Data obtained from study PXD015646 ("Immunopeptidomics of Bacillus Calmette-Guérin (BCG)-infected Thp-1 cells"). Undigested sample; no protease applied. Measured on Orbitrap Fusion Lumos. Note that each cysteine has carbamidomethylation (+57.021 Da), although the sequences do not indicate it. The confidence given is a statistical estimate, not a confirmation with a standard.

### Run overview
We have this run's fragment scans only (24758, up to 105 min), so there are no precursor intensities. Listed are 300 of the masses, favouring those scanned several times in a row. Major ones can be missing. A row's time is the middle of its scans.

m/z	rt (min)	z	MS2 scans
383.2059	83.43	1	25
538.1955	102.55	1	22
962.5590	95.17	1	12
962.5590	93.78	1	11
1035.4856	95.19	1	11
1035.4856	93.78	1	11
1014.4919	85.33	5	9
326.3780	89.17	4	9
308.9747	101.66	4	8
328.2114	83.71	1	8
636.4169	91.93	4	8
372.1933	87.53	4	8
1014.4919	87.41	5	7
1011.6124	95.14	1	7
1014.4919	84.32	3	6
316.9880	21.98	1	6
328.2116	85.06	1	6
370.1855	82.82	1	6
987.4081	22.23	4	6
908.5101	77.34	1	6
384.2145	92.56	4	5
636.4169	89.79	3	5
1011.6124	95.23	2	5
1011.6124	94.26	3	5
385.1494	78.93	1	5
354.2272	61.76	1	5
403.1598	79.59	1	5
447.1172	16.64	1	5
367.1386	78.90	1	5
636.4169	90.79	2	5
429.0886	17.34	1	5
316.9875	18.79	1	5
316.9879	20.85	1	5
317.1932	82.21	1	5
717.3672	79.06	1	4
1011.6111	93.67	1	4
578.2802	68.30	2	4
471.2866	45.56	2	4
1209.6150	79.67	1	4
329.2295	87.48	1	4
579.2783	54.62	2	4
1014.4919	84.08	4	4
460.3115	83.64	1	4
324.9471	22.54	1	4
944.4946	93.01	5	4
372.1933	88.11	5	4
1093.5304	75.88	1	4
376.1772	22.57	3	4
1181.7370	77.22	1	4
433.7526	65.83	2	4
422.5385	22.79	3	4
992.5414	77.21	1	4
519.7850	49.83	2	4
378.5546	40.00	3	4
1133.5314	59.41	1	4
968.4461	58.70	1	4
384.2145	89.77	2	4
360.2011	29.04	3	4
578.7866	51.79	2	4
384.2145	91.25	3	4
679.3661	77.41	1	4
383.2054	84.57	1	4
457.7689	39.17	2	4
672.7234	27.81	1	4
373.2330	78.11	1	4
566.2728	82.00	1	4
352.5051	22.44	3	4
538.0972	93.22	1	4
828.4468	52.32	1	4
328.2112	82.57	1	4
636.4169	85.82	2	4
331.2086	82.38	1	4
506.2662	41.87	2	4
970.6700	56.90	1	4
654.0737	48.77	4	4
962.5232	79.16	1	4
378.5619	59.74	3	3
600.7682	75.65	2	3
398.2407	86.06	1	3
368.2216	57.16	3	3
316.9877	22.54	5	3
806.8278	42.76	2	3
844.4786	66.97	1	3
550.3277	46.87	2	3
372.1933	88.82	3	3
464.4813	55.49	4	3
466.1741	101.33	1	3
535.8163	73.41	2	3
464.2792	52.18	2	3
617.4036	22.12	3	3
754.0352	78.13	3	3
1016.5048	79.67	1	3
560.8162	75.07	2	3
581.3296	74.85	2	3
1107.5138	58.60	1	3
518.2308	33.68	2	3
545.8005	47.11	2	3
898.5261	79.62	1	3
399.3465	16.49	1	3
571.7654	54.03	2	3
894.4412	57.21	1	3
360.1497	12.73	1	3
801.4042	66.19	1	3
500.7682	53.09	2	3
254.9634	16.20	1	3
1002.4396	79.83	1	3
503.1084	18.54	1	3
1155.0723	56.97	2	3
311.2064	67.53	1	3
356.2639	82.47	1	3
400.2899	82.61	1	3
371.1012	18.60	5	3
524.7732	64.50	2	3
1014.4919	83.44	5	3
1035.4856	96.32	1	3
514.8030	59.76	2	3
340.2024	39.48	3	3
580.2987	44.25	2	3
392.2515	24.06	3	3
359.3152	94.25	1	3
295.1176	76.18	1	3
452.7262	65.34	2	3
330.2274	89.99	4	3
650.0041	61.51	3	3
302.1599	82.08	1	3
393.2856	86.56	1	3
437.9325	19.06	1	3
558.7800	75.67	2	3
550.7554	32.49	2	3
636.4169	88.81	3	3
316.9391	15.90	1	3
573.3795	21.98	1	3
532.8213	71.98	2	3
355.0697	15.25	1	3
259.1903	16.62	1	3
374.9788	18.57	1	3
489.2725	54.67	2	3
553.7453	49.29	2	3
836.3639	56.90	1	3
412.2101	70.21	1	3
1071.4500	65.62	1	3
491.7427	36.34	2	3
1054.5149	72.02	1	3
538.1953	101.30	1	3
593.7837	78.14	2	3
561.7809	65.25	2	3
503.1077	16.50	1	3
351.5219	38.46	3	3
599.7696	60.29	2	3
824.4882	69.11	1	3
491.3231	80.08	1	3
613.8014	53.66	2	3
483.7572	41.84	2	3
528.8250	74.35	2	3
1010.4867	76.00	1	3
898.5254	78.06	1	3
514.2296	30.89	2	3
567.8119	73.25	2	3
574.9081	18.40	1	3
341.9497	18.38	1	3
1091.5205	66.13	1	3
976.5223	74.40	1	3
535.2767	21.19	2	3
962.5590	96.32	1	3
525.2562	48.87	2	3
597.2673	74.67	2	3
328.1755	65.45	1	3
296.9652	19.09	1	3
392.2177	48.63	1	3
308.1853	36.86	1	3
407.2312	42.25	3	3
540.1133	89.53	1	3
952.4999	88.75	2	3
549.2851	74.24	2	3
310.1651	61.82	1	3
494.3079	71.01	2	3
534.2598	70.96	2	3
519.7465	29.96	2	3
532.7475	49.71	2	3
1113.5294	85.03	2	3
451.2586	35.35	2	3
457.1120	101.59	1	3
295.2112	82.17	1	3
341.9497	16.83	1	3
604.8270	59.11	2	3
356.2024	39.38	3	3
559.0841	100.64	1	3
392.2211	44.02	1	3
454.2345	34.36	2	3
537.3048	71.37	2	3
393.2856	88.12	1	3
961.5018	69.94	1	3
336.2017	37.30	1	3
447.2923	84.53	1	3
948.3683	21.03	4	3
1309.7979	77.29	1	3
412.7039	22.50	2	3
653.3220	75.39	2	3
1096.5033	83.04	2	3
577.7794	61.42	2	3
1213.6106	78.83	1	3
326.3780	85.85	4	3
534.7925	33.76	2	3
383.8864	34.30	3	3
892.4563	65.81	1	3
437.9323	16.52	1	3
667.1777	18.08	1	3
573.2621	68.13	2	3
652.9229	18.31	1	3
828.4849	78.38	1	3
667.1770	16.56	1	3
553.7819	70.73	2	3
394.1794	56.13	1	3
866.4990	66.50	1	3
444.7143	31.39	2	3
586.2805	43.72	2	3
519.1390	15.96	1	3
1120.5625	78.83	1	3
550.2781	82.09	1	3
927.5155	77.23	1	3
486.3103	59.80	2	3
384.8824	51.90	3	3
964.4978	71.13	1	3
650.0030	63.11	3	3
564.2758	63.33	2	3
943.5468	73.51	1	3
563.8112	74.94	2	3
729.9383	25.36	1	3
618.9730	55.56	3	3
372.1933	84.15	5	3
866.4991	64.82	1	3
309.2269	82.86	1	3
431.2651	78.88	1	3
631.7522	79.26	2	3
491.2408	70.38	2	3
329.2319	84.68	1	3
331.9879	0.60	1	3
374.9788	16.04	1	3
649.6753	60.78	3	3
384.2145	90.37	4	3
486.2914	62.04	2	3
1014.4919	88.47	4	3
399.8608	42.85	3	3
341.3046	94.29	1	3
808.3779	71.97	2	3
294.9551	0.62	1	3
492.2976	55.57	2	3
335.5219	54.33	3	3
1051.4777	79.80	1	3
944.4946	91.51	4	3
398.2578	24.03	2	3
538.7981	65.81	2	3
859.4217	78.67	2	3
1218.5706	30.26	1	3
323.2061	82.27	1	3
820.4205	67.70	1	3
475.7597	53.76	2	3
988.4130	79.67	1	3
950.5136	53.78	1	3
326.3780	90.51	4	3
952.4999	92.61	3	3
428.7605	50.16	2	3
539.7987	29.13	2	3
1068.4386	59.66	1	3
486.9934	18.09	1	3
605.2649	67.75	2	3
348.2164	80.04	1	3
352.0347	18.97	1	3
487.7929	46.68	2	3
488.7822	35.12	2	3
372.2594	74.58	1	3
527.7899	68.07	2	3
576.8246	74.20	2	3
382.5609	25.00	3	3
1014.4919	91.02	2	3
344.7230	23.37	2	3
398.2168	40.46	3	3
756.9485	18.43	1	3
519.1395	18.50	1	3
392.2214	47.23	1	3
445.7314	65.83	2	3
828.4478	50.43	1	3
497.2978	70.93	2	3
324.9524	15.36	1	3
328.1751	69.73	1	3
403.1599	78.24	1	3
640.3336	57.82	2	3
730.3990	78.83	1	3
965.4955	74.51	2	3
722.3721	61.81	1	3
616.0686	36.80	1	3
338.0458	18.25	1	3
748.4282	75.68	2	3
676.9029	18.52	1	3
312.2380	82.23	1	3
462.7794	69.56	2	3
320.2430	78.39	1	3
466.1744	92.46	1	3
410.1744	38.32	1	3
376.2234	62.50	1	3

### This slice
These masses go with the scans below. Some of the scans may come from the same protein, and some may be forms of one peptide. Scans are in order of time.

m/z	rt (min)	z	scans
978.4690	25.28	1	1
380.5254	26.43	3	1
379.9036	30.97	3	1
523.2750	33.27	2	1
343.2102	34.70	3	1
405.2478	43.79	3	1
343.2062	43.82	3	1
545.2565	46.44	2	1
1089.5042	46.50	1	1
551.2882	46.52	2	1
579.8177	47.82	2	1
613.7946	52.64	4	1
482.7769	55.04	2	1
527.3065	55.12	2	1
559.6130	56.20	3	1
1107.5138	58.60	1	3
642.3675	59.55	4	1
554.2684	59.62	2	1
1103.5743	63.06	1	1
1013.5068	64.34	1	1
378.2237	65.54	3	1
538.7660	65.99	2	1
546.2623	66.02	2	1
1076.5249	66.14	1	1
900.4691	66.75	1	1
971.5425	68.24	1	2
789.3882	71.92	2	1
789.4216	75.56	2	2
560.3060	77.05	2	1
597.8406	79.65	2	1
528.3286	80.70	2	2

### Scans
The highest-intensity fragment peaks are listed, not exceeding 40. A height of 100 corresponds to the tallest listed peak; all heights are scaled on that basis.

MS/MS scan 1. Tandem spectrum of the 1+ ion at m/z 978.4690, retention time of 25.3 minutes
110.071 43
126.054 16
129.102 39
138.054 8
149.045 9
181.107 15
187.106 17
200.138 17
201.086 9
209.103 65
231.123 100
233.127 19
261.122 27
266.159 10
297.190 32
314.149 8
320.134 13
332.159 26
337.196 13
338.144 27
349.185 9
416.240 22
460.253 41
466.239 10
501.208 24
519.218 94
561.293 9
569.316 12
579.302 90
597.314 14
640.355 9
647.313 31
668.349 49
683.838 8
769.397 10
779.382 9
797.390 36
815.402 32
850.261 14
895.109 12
Ion assignments:
519.218	y4
579.302	b5-H2O
209.103	internal HA
668.349	b6
110.071	immonium H
460.253	b4
797.390	b7
815.402	y7
297.190	internal PAK
647.313	y5
338.144	internal HAE
261.122	b2
332.159	b3
501.208	y4-H2O
233.127	a2
200.138	internal AK
181.107	internal HA-CO
597.314	b5
320.134	internal HAE-H2O
337.196	internal AKH
569.316	a5
266.159	internal KH
769.397	a7
466.239	internal KHAE
779.382	b7-H2O
201.086	internal AE
640.355	a6
Possible peptides:
1. YPAKHAEY | 99%
Source protein: PHD finger protein 10 (PHF10, Q8WUB8, Homo sapiens)

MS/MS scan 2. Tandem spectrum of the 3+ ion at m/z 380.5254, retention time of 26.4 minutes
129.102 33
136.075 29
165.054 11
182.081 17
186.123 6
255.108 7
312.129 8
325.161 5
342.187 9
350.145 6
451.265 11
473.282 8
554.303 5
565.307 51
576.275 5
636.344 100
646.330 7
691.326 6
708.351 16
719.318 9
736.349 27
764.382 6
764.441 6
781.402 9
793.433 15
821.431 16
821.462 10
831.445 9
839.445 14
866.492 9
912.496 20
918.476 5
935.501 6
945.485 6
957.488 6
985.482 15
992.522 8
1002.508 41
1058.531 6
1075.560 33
Ion assignments:
636.344	y5
565.307	y4
136.075	immonium Y
182.081	y1
451.265	y3
821.462	y7
781.402	b8-CH4SO
342.187	internal ANR
992.522	y9
312.129	b4-CH4SO
255.108	b3-CH4SO
935.501	y8
764.441	y6
918.476	y8-NH3
Possible peptides:
1. M(ox)GNGKANRLY | 99%
Source protein: Stromal membrane-associated protein 2 (SMAP2, Q8WU79, Homo sapiens)

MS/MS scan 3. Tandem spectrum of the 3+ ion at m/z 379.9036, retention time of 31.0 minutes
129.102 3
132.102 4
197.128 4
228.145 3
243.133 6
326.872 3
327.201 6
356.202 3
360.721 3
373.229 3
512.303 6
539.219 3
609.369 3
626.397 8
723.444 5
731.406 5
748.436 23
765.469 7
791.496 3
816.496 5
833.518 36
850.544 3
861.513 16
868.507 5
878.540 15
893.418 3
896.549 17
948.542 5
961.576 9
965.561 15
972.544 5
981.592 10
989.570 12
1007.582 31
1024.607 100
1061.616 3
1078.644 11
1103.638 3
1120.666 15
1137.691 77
Ion assignments:
1137.691	prec
748.436	b6-NH3
861.513	b7-NH3
878.540	b7
989.570	b8-NH3
981.592	y8
626.397	y5
512.303	b4
243.133	y2-NH3
132.102	y1
356.202	b3
850.544	a7
228.145	b2
Possible peptides:
1. RAQRPRLQL | 99%
Source protein: Eukaryotic translation initiation factor 4H (EIF4H, Q15056, Homo sapiens)

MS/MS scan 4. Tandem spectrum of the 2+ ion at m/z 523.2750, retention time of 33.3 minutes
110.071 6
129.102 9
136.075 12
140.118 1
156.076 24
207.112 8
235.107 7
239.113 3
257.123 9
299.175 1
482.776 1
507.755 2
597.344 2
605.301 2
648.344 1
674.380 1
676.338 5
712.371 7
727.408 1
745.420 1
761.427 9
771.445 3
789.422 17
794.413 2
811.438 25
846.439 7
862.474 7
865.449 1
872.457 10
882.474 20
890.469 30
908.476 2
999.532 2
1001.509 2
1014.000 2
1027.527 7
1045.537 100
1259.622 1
Ion assignments:
1045.537	prec
890.469	b8
811.438	y7
156.076	y1
882.474	y8
789.422	b7
136.075	immonium Y
872.457	b8-H2O
761.427	a7
257.123	y2
207.112	a2
235.107	b2
712.371	y6
862.474	a8
110.071	immonium H
676.338	b6
239.113	y2-H2O
794.413	y7-NH3
597.344	y5
605.301	b5
648.344	a6
299.175	y5^2
865.449	y8-NH3
Possible peptides:
1. YAVDRAITH | 99%
Source protein: Heterogeneous nuclear ribonucleoprotein L (HNRNPL, P14866, Homo sapiens)

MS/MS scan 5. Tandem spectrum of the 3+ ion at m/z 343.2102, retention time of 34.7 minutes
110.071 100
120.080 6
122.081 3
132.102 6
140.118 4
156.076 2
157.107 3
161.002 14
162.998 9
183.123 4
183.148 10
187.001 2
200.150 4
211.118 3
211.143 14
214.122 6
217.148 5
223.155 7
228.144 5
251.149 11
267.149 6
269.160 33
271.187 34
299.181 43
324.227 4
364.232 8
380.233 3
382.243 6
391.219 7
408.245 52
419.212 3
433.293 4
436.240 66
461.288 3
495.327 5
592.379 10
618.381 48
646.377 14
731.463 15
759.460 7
Ion assignments:
110.071	immonium H
436.240	b4
408.245	a4
618.381	a6
299.181	b3
271.187	a3
269.160	y2
731.463	a7
211.143	internal PL
646.377	b6
251.149	y2-H2O
183.148	internal PL-CO
592.379	y5
364.232	y3-H2O
759.460	b7
267.149	b5^2
382.243	y3
132.102	y1
495.327	y4
228.144	b2
200.150	a2
324.227	internal PLL
419.212	b4-NH3
211.118	b2-NH3
461.288	internal HPLL
380.233	b7^2
Possible peptides:
1. RAAHPLLHL | 99%
Source protein: Leukocyte immunoglobulin-like receptor subfamily B member 4 (LILRB4, Q8NHJ6, Homo sapiens)

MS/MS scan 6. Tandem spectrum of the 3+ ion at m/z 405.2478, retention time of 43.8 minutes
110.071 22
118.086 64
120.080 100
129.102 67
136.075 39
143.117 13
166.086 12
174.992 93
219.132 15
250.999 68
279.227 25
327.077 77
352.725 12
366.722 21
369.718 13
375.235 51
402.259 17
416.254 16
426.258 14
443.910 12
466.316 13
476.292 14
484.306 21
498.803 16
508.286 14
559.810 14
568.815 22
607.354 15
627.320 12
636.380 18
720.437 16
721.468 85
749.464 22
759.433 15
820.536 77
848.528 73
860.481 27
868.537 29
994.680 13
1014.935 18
Ion assignments:
120.080	immonium F
721.468	a6
820.536	a7
848.528	b7
118.086	y1
375.235	b6^2
749.464	b6
110.071	immonium H
366.722	b6-NH3^2
636.380	b5
416.254	b7-NH3^2
219.132	y2
508.286	internal LKEH
Possible peptides:
1. KLKEHLVFTV | 99%
Source protein: Mucosa-associated lymphoid tissue lymphoma translocation protein 1 (MALT1, Q9UDY8, Homo sapiens)

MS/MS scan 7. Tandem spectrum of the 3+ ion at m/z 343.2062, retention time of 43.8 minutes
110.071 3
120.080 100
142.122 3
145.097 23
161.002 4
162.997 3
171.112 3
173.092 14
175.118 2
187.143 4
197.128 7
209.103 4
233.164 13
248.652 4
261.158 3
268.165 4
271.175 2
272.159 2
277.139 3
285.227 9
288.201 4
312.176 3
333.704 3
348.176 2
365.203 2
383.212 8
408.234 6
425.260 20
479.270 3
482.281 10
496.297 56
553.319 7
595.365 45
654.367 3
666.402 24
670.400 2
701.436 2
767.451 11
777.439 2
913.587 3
Ion assignments:
120.080	immonium F
496.297	y4
595.365	y5
666.402	y6
145.097	internal TA-CO
425.260	y3
173.092	internal TA
233.164	a2
767.451	y7
408.234	y3-NH3
288.201	y2
248.652	y4^2
209.103	internal AH
479.270	y4-NH3
110.071	immonium H
171.112	internal AV
261.158	b2
333.704	y6^2
271.175	y2-NH3
365.203	internal AHR
272.159	internal TAV
Possible peptides:
1. FLTAVAHRL | 99%
Source protein: Guanine nucleotide-binding protein-like 3-like protein (GNL3L, Q9NVN8, Homo sapiens)

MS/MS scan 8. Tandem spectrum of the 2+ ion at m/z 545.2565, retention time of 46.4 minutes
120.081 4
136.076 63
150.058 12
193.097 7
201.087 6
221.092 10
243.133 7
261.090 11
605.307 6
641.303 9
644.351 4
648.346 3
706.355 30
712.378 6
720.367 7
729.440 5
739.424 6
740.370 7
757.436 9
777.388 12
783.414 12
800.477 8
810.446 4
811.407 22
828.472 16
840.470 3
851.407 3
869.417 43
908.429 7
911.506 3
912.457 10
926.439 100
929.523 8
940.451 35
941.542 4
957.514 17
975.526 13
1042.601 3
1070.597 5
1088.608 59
Ion assignments:
926.439	y8
136.076	immonium Y
869.417	y7
940.451	b8
706.355	y6
811.407	b7
150.058	y1
783.414	a7
261.090	y2-H2O
221.092	b2
912.457	a8
641.303	b5
740.370	b6
193.097	a2
908.429	y8-H2O
605.307	y5
712.378	a6
201.087	internal AE
851.407	y7-H2O
Possible peptides:
1. YGYTRVAEM | 99%
Source protein: Matrix metalloproteinase-9 (MMP9, P14780, Homo sapiens)
Likely interfering peptide: FPRDKLAEL, 2+, precursor 544.81. Ions: b5 644.351, b6 757.436, b7 828.472, y8 941.542, b8 957.514

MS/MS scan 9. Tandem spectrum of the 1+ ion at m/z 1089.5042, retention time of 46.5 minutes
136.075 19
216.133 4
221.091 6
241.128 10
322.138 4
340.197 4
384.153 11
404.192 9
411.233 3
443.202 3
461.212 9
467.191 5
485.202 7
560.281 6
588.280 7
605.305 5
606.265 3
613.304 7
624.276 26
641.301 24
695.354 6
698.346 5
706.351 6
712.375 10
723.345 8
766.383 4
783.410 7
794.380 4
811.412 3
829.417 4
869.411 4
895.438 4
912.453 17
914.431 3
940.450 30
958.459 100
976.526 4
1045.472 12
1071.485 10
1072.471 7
Same neutral mass as scan 8, at another charge and at about the same time. The peaks in common include that scan's b2, b5, b7, b8, y5, y6 and y7.
Ion assignments:
940.450	b8
624.276	b5-NH3
641.301	b5
136.075	immonium Y
912.453	a8
384.153	b3
1071.485	prec-H2O
723.345	b6-NH3
783.410	a7
1072.471	prec-NH3
613.304	a5
588.280	y5-NH3
485.202	b4
221.091	b2
706.351	y6
467.191	b4-H2O
605.305	y5
794.380	b7-NH3
869.411	y7
322.138	internal GYT
811.412	b7
Possible peptides:
1. YGYTRVAEM | 99%
Source protein: Matrix metalloproteinase-9 (MMP9, P14780, Homo sapiens)

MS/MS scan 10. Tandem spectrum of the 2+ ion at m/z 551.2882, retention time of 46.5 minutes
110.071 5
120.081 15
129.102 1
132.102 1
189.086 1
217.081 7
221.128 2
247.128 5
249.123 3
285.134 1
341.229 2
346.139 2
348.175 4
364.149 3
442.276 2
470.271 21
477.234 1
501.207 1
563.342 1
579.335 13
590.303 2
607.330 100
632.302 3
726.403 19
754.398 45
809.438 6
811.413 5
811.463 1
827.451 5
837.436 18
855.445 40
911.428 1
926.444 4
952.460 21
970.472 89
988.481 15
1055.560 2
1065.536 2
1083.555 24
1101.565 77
Ion assignments:
607.330	b5
970.472	b8
1101.565	prec
754.398	b6
855.445	b7
952.460	b8-H2O
470.271	b4
726.403	a6
837.436	b7-H2O
120.081	immonium F
579.335	a5
217.081	internal TD
247.128	y2
110.071	immonium H
827.451	a7
348.175	y3
249.123	internal FT
364.149	internal FTD
632.302	y5
590.303	b5-NH3
221.128	internal FT-CO
346.139	internal FTD-H2O
341.229	b3
442.276	a4
285.134	internal HF
132.102	y1
501.207	internal HFTD
189.086	internal TD-CO
477.234	y4-H2O
Possible peptides:
1. RALEHFTDL | 99%
Source protein: Clathrin heavy chain 1 (CLTC, Q00610, Homo sapiens)

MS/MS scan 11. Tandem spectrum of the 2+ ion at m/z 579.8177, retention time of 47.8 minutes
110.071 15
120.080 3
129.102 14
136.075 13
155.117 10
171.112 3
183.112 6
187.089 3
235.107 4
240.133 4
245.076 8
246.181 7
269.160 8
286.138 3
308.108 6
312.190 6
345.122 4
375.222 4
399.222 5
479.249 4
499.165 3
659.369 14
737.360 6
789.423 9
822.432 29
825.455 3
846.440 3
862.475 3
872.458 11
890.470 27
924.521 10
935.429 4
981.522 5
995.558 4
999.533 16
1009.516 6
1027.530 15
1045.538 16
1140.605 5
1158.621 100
Ion assignments:
1158.621	prec
890.470	b8
999.533	a9
1027.530	b9
110.071	immonium H
136.075	immonium Y
872.458	b8-H2O
924.521	y8
789.423	b7
269.160	y2
1009.516	b9-H2O
995.558	y9
235.107	b2
862.475	a8
825.455	y7
Possible peptides:
1. YAVERAVTHL | 45%
2. YAVDRAITHL | 40%
The evidence is split between these peptides.

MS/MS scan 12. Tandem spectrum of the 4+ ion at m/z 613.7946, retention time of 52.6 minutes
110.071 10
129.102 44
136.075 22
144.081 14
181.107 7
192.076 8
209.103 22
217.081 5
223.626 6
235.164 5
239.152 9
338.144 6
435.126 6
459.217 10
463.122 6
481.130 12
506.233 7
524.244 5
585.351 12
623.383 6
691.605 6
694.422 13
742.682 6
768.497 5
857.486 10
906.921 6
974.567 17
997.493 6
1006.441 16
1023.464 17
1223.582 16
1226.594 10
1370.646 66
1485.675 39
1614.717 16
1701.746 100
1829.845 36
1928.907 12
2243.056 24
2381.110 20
Ion assignments:
1701.746	y14
1370.646	y11
1485.675	y12
1829.845	y15
136.075	immonium Y
209.103	b2
2381.110	y20
1023.464	y8
1006.441	y8-NH3
1223.582	y10
1614.717	y13
1928.907	y16
110.071	immonium H
181.107	a2
506.233	b5-H2O
338.144	b3
223.626	y3^2
524.244	b5
217.081	internal ES
Possible peptides:
1. AHESVVKSEDFSLPAYMDRRD | 99%
Source protein: Cytochrome c oxidase subunit 4 isoform 1, mitochondrial (COX4I1, P13073, Homo sapiens)

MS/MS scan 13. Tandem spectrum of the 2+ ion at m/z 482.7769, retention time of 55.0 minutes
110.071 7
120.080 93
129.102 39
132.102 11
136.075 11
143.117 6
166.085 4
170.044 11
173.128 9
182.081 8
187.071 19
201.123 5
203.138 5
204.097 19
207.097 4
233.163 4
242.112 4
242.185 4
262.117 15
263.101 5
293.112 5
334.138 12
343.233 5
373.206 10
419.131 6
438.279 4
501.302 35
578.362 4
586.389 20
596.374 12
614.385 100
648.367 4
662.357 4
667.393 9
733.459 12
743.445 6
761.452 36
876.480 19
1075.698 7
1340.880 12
Ion assignments:
614.385	b6
120.080	immonium F
761.452	b7
501.302	b5
586.389	a6
187.071	y2-NH3
204.097	y2
262.117	internal FN
596.374	b6-H2O
334.138	y3-NH3
733.459	a7
373.206	internal LTSA
743.445	b7-H2O
343.233	b3
242.185	b2
Possible peptides:
1. KLTSALFNA | 99%
Source protein: Rab3 GTPase-activating protein non-catalytic subunit (RAB3GAP2, Q9H2M9, Homo sapiens)

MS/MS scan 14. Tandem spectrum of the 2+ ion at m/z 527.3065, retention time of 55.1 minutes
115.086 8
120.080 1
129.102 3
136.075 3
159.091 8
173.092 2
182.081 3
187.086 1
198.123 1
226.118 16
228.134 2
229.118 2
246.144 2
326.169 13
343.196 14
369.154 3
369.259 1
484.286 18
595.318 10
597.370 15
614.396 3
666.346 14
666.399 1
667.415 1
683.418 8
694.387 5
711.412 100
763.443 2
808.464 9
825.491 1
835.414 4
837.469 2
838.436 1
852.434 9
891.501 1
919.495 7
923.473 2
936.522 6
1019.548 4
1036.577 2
Ion assignments:
711.412	b6
484.286	b4
226.118	internal PQ
597.370	b5
343.196	y3
326.169	y3-NH3
808.464	b7
683.418	a6
919.495	b8-NH3
936.522	b8
694.387	b6-NH3
229.118	y2-NH3
228.134	y2-H2O
246.144	y2
198.123	internal PQ-CO
369.259	b3
Possible peptides:
1. RVLDINPQV | 99%
Source protein: Centrosomal protein of 295 kDa (CEP295, Q9C0D2, Homo sapiens)

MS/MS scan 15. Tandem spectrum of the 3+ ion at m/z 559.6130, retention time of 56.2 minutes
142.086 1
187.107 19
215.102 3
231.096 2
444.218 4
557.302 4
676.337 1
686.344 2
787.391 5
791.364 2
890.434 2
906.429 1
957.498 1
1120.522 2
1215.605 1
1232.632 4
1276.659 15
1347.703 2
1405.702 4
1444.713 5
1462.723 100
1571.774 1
Ion assignments:
1462.723	y13
187.107	a2
1276.659	y11
1444.713	y13-H2O
787.391	y7
557.302	y5
1405.702	y12
444.218	y4
215.102	b2
686.344	y6
1120.522	b10
231.096	y2
791.364	b7
890.434	b8
957.498	y9
1215.605	b11-H2O
Possible peptides:
1. DVGEYRAVTELGRPD | 99%
Source protein: HLA class II histocompatibility antigen, DR beta 5 chain (HLA-DRB5, Q30154, Homo sapiens)

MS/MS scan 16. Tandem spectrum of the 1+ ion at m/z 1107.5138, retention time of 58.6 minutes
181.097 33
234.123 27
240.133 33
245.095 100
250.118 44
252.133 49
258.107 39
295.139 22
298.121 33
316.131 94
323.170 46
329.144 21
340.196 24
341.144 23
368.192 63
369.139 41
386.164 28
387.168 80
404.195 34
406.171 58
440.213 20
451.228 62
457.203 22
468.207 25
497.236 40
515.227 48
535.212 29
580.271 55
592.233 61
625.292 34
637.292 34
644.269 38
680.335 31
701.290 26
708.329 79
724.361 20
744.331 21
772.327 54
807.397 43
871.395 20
Ion assignments:
245.095	b2
316.131	b3
387.168	b4
708.329	b8-CH4SO
368.192	internal PAAQ
451.228	b5-CH4SO
580.271	b6-CH4SO
772.327	b8
252.133	b3-CH4SO
515.227	b5
323.170	b4-CH4SO
807.397	b9-CH4SO
497.236	internal PAAQE
258.107	internal EGA
644.269	b6
637.292	b7-CH4SO
181.097	b2-CH4SO
240.133	internal PAA
386.164	internal AQEG
701.290	b7
329.144	internal AQE
744.331	a8
871.395	b9
Possible peptides:
1. M(ox)PAAQEGAVAF | 98%
Source protein: Tapasin (TAPBP, O15533, Homo sapiens)

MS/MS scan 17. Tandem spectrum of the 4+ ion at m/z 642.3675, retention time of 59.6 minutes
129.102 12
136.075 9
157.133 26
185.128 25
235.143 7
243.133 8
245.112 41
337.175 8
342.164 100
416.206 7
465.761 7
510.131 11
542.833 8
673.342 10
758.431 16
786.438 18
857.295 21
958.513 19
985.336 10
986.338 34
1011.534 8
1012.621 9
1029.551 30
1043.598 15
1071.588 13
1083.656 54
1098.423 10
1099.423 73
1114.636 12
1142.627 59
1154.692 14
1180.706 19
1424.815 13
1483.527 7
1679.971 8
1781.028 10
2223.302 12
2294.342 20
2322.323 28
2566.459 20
Ion assignments:
342.164	y3
1142.627	b10
245.112	y2
2322.323	b21
157.133	internal AL-CO
185.128	internal AL
2294.342	a21
958.513	b8
1043.598	a9
1424.815	y13
1071.588	b9
1114.636	a10
1781.028	y17
673.342	b5
1679.971	y16
337.175	b5^2
243.133	internal EI
416.206	b3
Possible peptides:
1. RMQKEITALAPSTMKIKIIAPPE | 90%
Source protein: Actin, cytoplasmic 1 (ACTB, P60709, Homo sapiens) (or a close relative)

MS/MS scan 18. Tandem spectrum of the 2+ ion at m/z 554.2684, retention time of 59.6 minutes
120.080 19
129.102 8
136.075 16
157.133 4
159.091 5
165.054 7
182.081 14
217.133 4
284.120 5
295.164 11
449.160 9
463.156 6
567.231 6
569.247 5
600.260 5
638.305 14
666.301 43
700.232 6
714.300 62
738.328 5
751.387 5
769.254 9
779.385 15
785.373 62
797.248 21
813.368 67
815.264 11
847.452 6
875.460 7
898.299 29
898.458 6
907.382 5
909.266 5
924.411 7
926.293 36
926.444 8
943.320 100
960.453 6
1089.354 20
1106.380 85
Ion assignments:
813.368	b7
714.300	b6
785.373	a7
666.301	internal PMSHNV
120.080	immonium F
136.075	immonium Y
182.081	y1
295.164	y2
926.444	b8
960.453	y8
898.458	a8
567.231	internal PMSHN
600.260	b5
217.133	a2
Possible peptides:
1. FPMSHNVLY | 99%
Source protein: Tetratricopeptide repeat protein 7B (TTC7B, Q86TV6, Homo sapiens)

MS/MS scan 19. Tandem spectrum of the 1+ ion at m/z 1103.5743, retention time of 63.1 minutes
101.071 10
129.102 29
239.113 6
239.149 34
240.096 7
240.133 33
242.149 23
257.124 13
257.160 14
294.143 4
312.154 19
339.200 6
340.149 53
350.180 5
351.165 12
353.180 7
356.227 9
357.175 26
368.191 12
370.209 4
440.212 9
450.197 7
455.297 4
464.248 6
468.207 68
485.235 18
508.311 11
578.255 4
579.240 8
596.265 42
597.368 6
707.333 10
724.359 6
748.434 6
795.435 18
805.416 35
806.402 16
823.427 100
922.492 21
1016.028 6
Ion assignments:
823.427	b7
468.207	b4
340.149	b3
596.265	b5
805.416	b7-H2O
357.175	internal DLQ
242.149	internal LQ
922.492	b8
312.154	a3
795.435	a7
485.235	internal DLQQ
806.402	b7-NH3
257.160	internal QK
257.124	internal QQ
508.311	y4
101.071	immonium Q
707.333	b6-NH3
356.227	internal QKV
440.212	a4
579.240	b5-NH3
450.197	b4-H2O
724.359	b6
578.255	b5-H2O
455.297	internal QKVV
370.209	internal LQQ
Possible peptides:
1. (pyro)-QDLQQKVVY | 99%
Source protein: Macrosialin (CD68, P34810, Homo sapiens)

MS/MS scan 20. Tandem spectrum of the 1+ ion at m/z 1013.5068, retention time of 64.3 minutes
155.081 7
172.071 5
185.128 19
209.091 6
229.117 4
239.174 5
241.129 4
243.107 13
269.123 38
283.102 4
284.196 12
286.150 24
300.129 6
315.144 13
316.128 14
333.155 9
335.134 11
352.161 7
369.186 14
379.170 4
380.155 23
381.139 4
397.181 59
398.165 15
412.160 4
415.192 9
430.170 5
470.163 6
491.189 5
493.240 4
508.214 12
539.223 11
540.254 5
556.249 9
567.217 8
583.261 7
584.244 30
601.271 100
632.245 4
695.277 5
Ion assignments:
601.271	y5
397.181	internal PGNQ
269.123	internal PGN
584.244	y5-NH3
185.128	b2
398.165	internal EPGN
315.144	y2-H2O
284.196	b3
333.155	y2
300.129	internal GNQ
Possible peptides:
1. IAVEPGNQW | 99%
Source protein: Pleiotropic regulator 1 (PLRG1, O43660, Homo sapiens)

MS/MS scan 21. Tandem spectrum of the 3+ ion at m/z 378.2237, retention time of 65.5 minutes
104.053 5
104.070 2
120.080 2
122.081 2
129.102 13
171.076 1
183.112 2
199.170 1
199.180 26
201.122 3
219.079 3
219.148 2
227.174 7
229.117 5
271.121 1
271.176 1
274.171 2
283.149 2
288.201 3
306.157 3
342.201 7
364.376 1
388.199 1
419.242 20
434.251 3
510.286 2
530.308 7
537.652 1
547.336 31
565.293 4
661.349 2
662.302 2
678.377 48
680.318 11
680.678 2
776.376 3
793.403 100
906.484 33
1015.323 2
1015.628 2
Ion assignments:
678.377	y5
906.484	y7
199.180	a2
227.174	b2
342.201	b3
104.053	immonium M
565.293	y4
306.157	y2
434.251	y3
283.149	y4^2
510.286	y8^2
661.349	y5-NH3
Possible peptides:
1. LLDLIMKRM | 99%
Source protein: Ras-related protein Rab-27A (RAB27A, P51159, Homo sapiens) (or a close relative)

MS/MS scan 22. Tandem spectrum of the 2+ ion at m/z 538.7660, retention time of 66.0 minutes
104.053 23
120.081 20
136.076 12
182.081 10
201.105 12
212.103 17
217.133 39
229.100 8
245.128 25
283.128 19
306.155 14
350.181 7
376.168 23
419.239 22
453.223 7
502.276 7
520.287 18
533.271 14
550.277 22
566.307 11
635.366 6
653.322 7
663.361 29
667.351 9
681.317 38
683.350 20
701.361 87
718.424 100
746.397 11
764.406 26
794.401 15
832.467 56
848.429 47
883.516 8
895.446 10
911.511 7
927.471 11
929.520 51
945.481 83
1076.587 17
Ion assignments:
701.361	y6
945.481	y8
848.429	y7
681.317	b6
663.361	internal PFPAHL
376.168	b3
104.053	immonium M
419.239	internal PAHL
550.277	internal PFPAH
120.081	immonium F
683.350	y6-H2O
283.128	y2
520.287	internal PAHLT
794.401	b7
533.271	y4
306.155	internal PAH
136.076	immonium Y
201.105	a2
927.471	y8-H2O
182.081	y1
895.446	b8
229.100	b2
653.322	a6
453.223	internal FPAH
Possible peptides:
1. MPFPAHLTY | 99%
Source protein: C2 domain-containing protein 5 (C2CD5, Q86YS7, Homo sapiens)
Likely interfering peptide: FPNPVRTVF, 2+, precursor 538.80. Ions: b2 245.128, y6 718.424, y7 832.467, b8 911.511, y8 929.520

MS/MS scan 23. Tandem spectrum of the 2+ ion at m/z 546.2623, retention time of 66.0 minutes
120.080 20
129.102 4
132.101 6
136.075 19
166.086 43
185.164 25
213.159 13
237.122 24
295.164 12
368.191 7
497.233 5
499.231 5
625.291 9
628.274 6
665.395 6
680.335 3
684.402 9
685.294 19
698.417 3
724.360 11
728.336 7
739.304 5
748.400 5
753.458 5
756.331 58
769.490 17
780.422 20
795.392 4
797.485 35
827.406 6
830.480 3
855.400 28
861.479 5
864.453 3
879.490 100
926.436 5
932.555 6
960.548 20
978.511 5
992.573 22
Relative to scan 16, this peptide measures about 16.00 Da lighter. Shifted by that mass: scan 16's b5 to 499.231, b6 to 628.274, b7 to 685.294, b8 to 756.331, b9 to 855.400.
Ion assignments:
756.331	b8
166.086	y1
855.400	b9
237.122	y2
120.080	immonium F
685.294	b7
368.191	internal PAAQ
728.336	a8
628.274	b6
827.406	a9
739.304	b8-NH3
926.436	b10
499.231	b5
497.233	internal PAAQE
Possible peptides:
1. MPAAQEGAVAF | 99%
Source protein: Tapasin (TAPBP, O15533, Homo sapiens)
Likely interfering peptide: VLVDRTIYI, 2+, precursor 546.33. Ions: y1 132.101, b2 213.159, y2 295.164, y5 665.395, b6 684.402, y6 780.422, b7 797.485, y7 879.490, b8 960.548, y8 992.573

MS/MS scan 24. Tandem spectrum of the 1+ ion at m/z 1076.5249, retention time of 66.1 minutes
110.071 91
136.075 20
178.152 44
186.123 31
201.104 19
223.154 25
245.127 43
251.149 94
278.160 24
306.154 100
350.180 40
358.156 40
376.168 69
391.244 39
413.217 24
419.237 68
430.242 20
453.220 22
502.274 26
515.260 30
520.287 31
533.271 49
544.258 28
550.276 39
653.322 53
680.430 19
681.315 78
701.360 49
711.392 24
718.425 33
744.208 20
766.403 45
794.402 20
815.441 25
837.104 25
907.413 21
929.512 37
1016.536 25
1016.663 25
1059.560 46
The same neutral mass as scan 22, in a different charge state and at about the same time. The peaks in common include scan 22's b3, b6, b7, y4 and y6.
Ion assignments:
306.154	internal PAH
110.071	immonium H
681.315	b6
376.168	b3
419.237	internal PAHL
653.322	a6
533.271	y4
701.360	y6
766.403	a7
550.276	internal PFPAH
520.287	internal PAHLT
515.260	y4-H2O
544.258	b5
413.217	internal PFPA
136.075	immonium Y
794.402	b7
201.104	a2
Possible peptides:
1. MPFPAHLTY | 98%
Source protein: C2 domain-containing protein 5 (C2CD5, Q86YS7, Homo sapiens)

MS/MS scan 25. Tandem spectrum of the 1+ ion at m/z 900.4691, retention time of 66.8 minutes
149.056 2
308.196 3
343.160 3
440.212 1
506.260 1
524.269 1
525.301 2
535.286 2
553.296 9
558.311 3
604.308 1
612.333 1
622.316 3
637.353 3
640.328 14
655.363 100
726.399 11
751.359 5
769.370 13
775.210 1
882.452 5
Ion assignments:
655.363	y6
640.328	b7
769.370	b8
726.399	y7
553.296	b6
882.452	prec-H2O
751.359	b8-H2O
308.196	internal PPL
622.316	b7-H2O
637.353	y6-H2O
558.311	y5
343.160	b4
525.301	a6
535.286	b6-H2O
612.333	a7
524.269	internal PPLSE
440.212	b5
Possible peptides:
1. SSAPPLSEL | 99%
Source protein: Phosphoinositide 3-kinase regulatory subunit 4 (PIK3R4, Q99570, Homo sapiens)

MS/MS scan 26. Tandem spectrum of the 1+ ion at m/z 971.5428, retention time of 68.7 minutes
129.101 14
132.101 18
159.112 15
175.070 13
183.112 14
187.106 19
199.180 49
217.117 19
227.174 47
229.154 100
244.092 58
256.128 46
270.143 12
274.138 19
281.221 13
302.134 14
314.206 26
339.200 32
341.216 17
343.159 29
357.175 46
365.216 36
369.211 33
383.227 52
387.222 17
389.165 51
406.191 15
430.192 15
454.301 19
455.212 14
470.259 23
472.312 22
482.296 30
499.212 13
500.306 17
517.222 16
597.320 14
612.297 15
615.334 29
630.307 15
Ion assignments:
229.154	y2
383.227	b4-H2O
389.165	internal SSVD
199.180	a2
227.174	b2
256.128	internal SSV-H2O
339.200	y3-H2O
482.296	b5-H2O
343.159	internal VDQ
615.334	b6
314.206	b3
472.312	a5
274.138	internal SSV
132.101	y1
500.306	b5
387.222	internal LSSV
430.192	internal SVDQ
302.134	internal SVD
597.320	b6-H2O
455.212	y4-NH3
Possible peptides:
1. LLSSVDQPL | 99%
Source protein: F-actin-capping protein subunit beta (CAPZB, P47756, Homo sapiens)

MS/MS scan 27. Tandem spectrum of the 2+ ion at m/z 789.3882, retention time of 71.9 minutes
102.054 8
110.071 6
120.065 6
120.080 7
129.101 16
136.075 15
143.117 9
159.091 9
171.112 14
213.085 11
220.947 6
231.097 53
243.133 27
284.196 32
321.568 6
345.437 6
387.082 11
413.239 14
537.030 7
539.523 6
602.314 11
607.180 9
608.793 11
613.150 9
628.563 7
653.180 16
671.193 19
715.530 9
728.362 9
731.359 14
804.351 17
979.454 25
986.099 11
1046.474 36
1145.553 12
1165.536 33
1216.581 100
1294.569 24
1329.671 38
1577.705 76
Ion assignments:
1216.581	b11
231.097	y2-H2O
1329.671	b12
1165.536	y10
284.196	b3
243.133	internal LE
979.454	y9
1294.569	y11
171.112	b2
413.239	b4
1145.553	b10
608.793	b11^2
143.117	a2
159.091	immonium W
728.362	b6
102.054	y1-H2O
120.065	y1
Possible peptides:
1. GLLEWESKSDALET | 99%
Source protein: Heterogeneous nuclear ribonucleoprotein L (HNRNPL, P14866, Homo sapiens)

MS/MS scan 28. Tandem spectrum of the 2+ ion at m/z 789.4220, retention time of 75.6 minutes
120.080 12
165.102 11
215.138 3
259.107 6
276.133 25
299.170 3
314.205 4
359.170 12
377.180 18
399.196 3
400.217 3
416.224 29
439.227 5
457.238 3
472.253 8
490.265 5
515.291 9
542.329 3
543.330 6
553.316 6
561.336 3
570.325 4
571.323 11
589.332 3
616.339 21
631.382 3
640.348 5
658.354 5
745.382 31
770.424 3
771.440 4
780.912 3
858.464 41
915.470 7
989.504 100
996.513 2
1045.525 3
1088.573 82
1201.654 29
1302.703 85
Ion assignments:
989.504	y9
1302.703	y12
1088.573	y10
858.464	y8
745.382	y7
416.224	y4
1201.654	y11
276.133	b2
616.339	y6
377.180	b3
120.080	immonium F
359.170	b3-H2O
571.323	b5-H2O
515.291	y5
472.253	b4-H2O
259.107	b2-NH3
490.265	b4
314.205	internal TLV
215.138	internal TL
589.332	b5
780.912	prec-NH3^2
1045.525	b9-H2O
561.336	a5
399.196	y4-NH3
Possible peptides:
1. FQTLVMLETVPRSG | 99%
Source protein: HLA class II histocompatibility antigen, DR beta 5 chain (HLA-DRB5, Q30154, Homo sapiens) (or a close relative)

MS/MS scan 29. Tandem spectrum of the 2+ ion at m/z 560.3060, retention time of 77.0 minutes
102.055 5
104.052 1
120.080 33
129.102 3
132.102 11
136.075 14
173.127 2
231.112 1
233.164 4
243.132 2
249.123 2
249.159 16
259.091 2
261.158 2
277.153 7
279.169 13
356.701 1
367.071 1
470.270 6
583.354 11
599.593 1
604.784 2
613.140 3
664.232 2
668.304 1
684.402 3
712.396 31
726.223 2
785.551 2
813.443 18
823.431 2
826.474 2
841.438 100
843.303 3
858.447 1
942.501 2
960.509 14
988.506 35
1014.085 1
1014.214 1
Ion assignments:
841.438	b7
988.506	b8
120.080	immonium F
712.396	b6
813.443	a7
960.509	a8
279.169	y2
583.354	b5
132.102	y1
470.270	b4
102.055	immonium E
684.402	a6
823.431	b7-H2O
259.091	internal EE
243.132	internal EL
261.158	y2-H2O
356.701	b6^2
Possible peptides:
1. RLAELEEFI | 95%
Source protein: Clathrin heavy chain 1 (CLTC, Q00610, Homo sapiens)

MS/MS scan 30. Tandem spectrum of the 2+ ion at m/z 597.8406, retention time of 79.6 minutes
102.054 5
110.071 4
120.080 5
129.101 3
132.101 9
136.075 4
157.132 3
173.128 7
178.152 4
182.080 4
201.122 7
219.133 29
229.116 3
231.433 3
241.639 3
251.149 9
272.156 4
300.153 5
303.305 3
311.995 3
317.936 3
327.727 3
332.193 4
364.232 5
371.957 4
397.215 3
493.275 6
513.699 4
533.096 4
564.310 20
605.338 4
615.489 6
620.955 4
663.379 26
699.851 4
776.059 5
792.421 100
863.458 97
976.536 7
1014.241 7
Ion assignments:
792.421	b7
863.458	b8
219.133	y2
663.379	b6
564.310	b5
132.101	y1
251.149	b2
976.536	b9
201.122	y2-H2O
493.275	b4
364.232	b3
102.054	immonium E
300.153	internal EAV
332.193	b6^2
110.071	immonium H
229.116	internal VE
Possible peptides:
1. HLIEAVEAISL | 99%
Source protein: Rab3 GTPase-activating protein non-catalytic subunit (RAB3GAP2, Q9H2M9, Homo sapiens)

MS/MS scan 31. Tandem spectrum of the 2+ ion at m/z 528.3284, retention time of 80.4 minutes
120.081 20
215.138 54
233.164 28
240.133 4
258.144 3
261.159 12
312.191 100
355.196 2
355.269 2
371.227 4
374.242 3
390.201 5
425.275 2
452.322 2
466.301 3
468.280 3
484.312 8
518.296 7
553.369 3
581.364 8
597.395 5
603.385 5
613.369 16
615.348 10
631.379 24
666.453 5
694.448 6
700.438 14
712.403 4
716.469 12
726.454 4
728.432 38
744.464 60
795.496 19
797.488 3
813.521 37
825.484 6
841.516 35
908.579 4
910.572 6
Ion assignments:
312.191	y3
744.464	b6
215.138	y2
813.521	a7
841.516	b7
233.164	a2
631.379	b5
120.081	immonium F
795.496	y7
613.369	b5-H2O
716.469	a6
261.159	b2
484.312	internal LEKL
518.296	b4
666.453	y6
390.201	b3
603.385	a5
371.227	internal LEK
726.454	b6-H2O
240.133	internal EK-H2O
908.579	y8
258.144	internal EK
355.269	internal KLL
452.322	internal KLLP
425.275	y4
Possible peptides:
1. FLEKLLPPV | 99%
Source protein: Acyl-protein thioesterase 2 (LYPLA2, O95372, Homo sapiens)

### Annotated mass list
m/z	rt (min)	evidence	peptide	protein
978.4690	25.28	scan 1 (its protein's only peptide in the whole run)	YPAKHAEY	PHF10 (rests on one peptide)
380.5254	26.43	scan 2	M(ox)GNGKANRLY	SMAP2
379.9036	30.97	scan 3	RAQRPRLQL	EIF4H
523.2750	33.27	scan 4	YAVDRAITH	HNRNPL
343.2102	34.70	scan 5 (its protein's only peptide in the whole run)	RAAHPLLHL	LILRB4 (rests on one peptide)
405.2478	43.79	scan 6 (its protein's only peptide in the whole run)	KLKEHLVFTV	MALT1 (rests on one peptide)
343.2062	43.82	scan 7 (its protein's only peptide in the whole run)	FLTAVAHRL	GNL3L (rests on one peptide)
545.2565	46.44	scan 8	YGYTRVAEM	MMP9
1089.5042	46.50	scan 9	YGYTRVAEM	MMP9
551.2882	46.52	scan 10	RALEHFTDL	CLTC
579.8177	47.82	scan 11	YAVERAVTHL (only a guess)	-
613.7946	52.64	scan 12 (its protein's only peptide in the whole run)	AHESVVKSEDFSLPAYMDRRD	COX4I1 (rests on one peptide)
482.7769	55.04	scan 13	KLTSALFNA	RAB3GAP2
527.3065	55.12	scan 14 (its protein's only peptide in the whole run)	RVLDINPQV	CEP295 (rests on one peptide)
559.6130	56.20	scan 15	DVGEYRAVTELGRPD	HLA-DRB5
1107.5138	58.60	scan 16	M(ox)PAAQEGAVAF	TAPBP
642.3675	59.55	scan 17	RMQKEITALAPSTMKIKIIAPPE	ACTB (or a close relative)
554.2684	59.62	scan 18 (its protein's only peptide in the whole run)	FPMSHNVLY	TTC7B (rests on one peptide)
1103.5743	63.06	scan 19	(pyro)-QDLQQKVVY	CD68
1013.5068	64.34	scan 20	IAVEPGNQW	PLRG1
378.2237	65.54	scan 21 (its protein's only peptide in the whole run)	LLDLIMKRM	RAB27A (or a close relative) (rests on one peptide)
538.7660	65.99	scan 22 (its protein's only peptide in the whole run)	MPFPAHLTY	C2CD5 (rests on one peptide)
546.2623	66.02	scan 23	MPAAQEGAVAF	TAPBP
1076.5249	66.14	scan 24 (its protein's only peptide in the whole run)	MPFPAHLTY	C2CD5 (rests on one peptide)
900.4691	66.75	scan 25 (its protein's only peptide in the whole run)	SSAPPLSEL	PIK3R4 (rests on one peptide)
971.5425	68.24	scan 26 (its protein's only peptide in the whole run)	LLSSVDQPL	CAPZB (rests on one peptide)
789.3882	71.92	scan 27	GLLEWESKSDALET	HNRNPL
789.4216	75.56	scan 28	FQTLVMLETVPRSG	HLA-DRB5 (or a close relative)
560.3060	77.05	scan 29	RLAELEEFI	CLTC
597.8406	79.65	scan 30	HLIEAVEAISL	RAB3GAP2
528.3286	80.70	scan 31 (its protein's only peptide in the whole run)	FLEKLLPPV	LYPLA2 (rests on one peptide)

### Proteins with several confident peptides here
- Scans 4 and 27: 2 peptides of Heterogeneous nuclear ribonucleoprotein L (HNRNPL, P14866, Homo sapiens). These scans cover residues 430-438 and 545-558 of its 589 residues.
- Scans 10 and 29: 2 peptides of Clathrin heavy chain 1 (CLTC, Q00610, Homo sapiens). These scans cover residues 625-633 and 1182-1190 of its 1675 residues.
- Scans 13 and 30: 2 peptides of Rab3 GTPase-activating protein non-catalytic subunit (RAB3GAP2, Q9H2M9, Homo sapiens). These scans cover residues 337-345 and 1380-1390 of its 1393 residues.
- Scans 15 and 28: 2 peptides of HLA class II histocompatibility antigen, DR beta 5 chain (HLA-DRB5, Q30154, Homo sapiens). These scans cover residues 72-86 and 184-197 of its 266 residues. 1 of the peptides could also come from a close relative.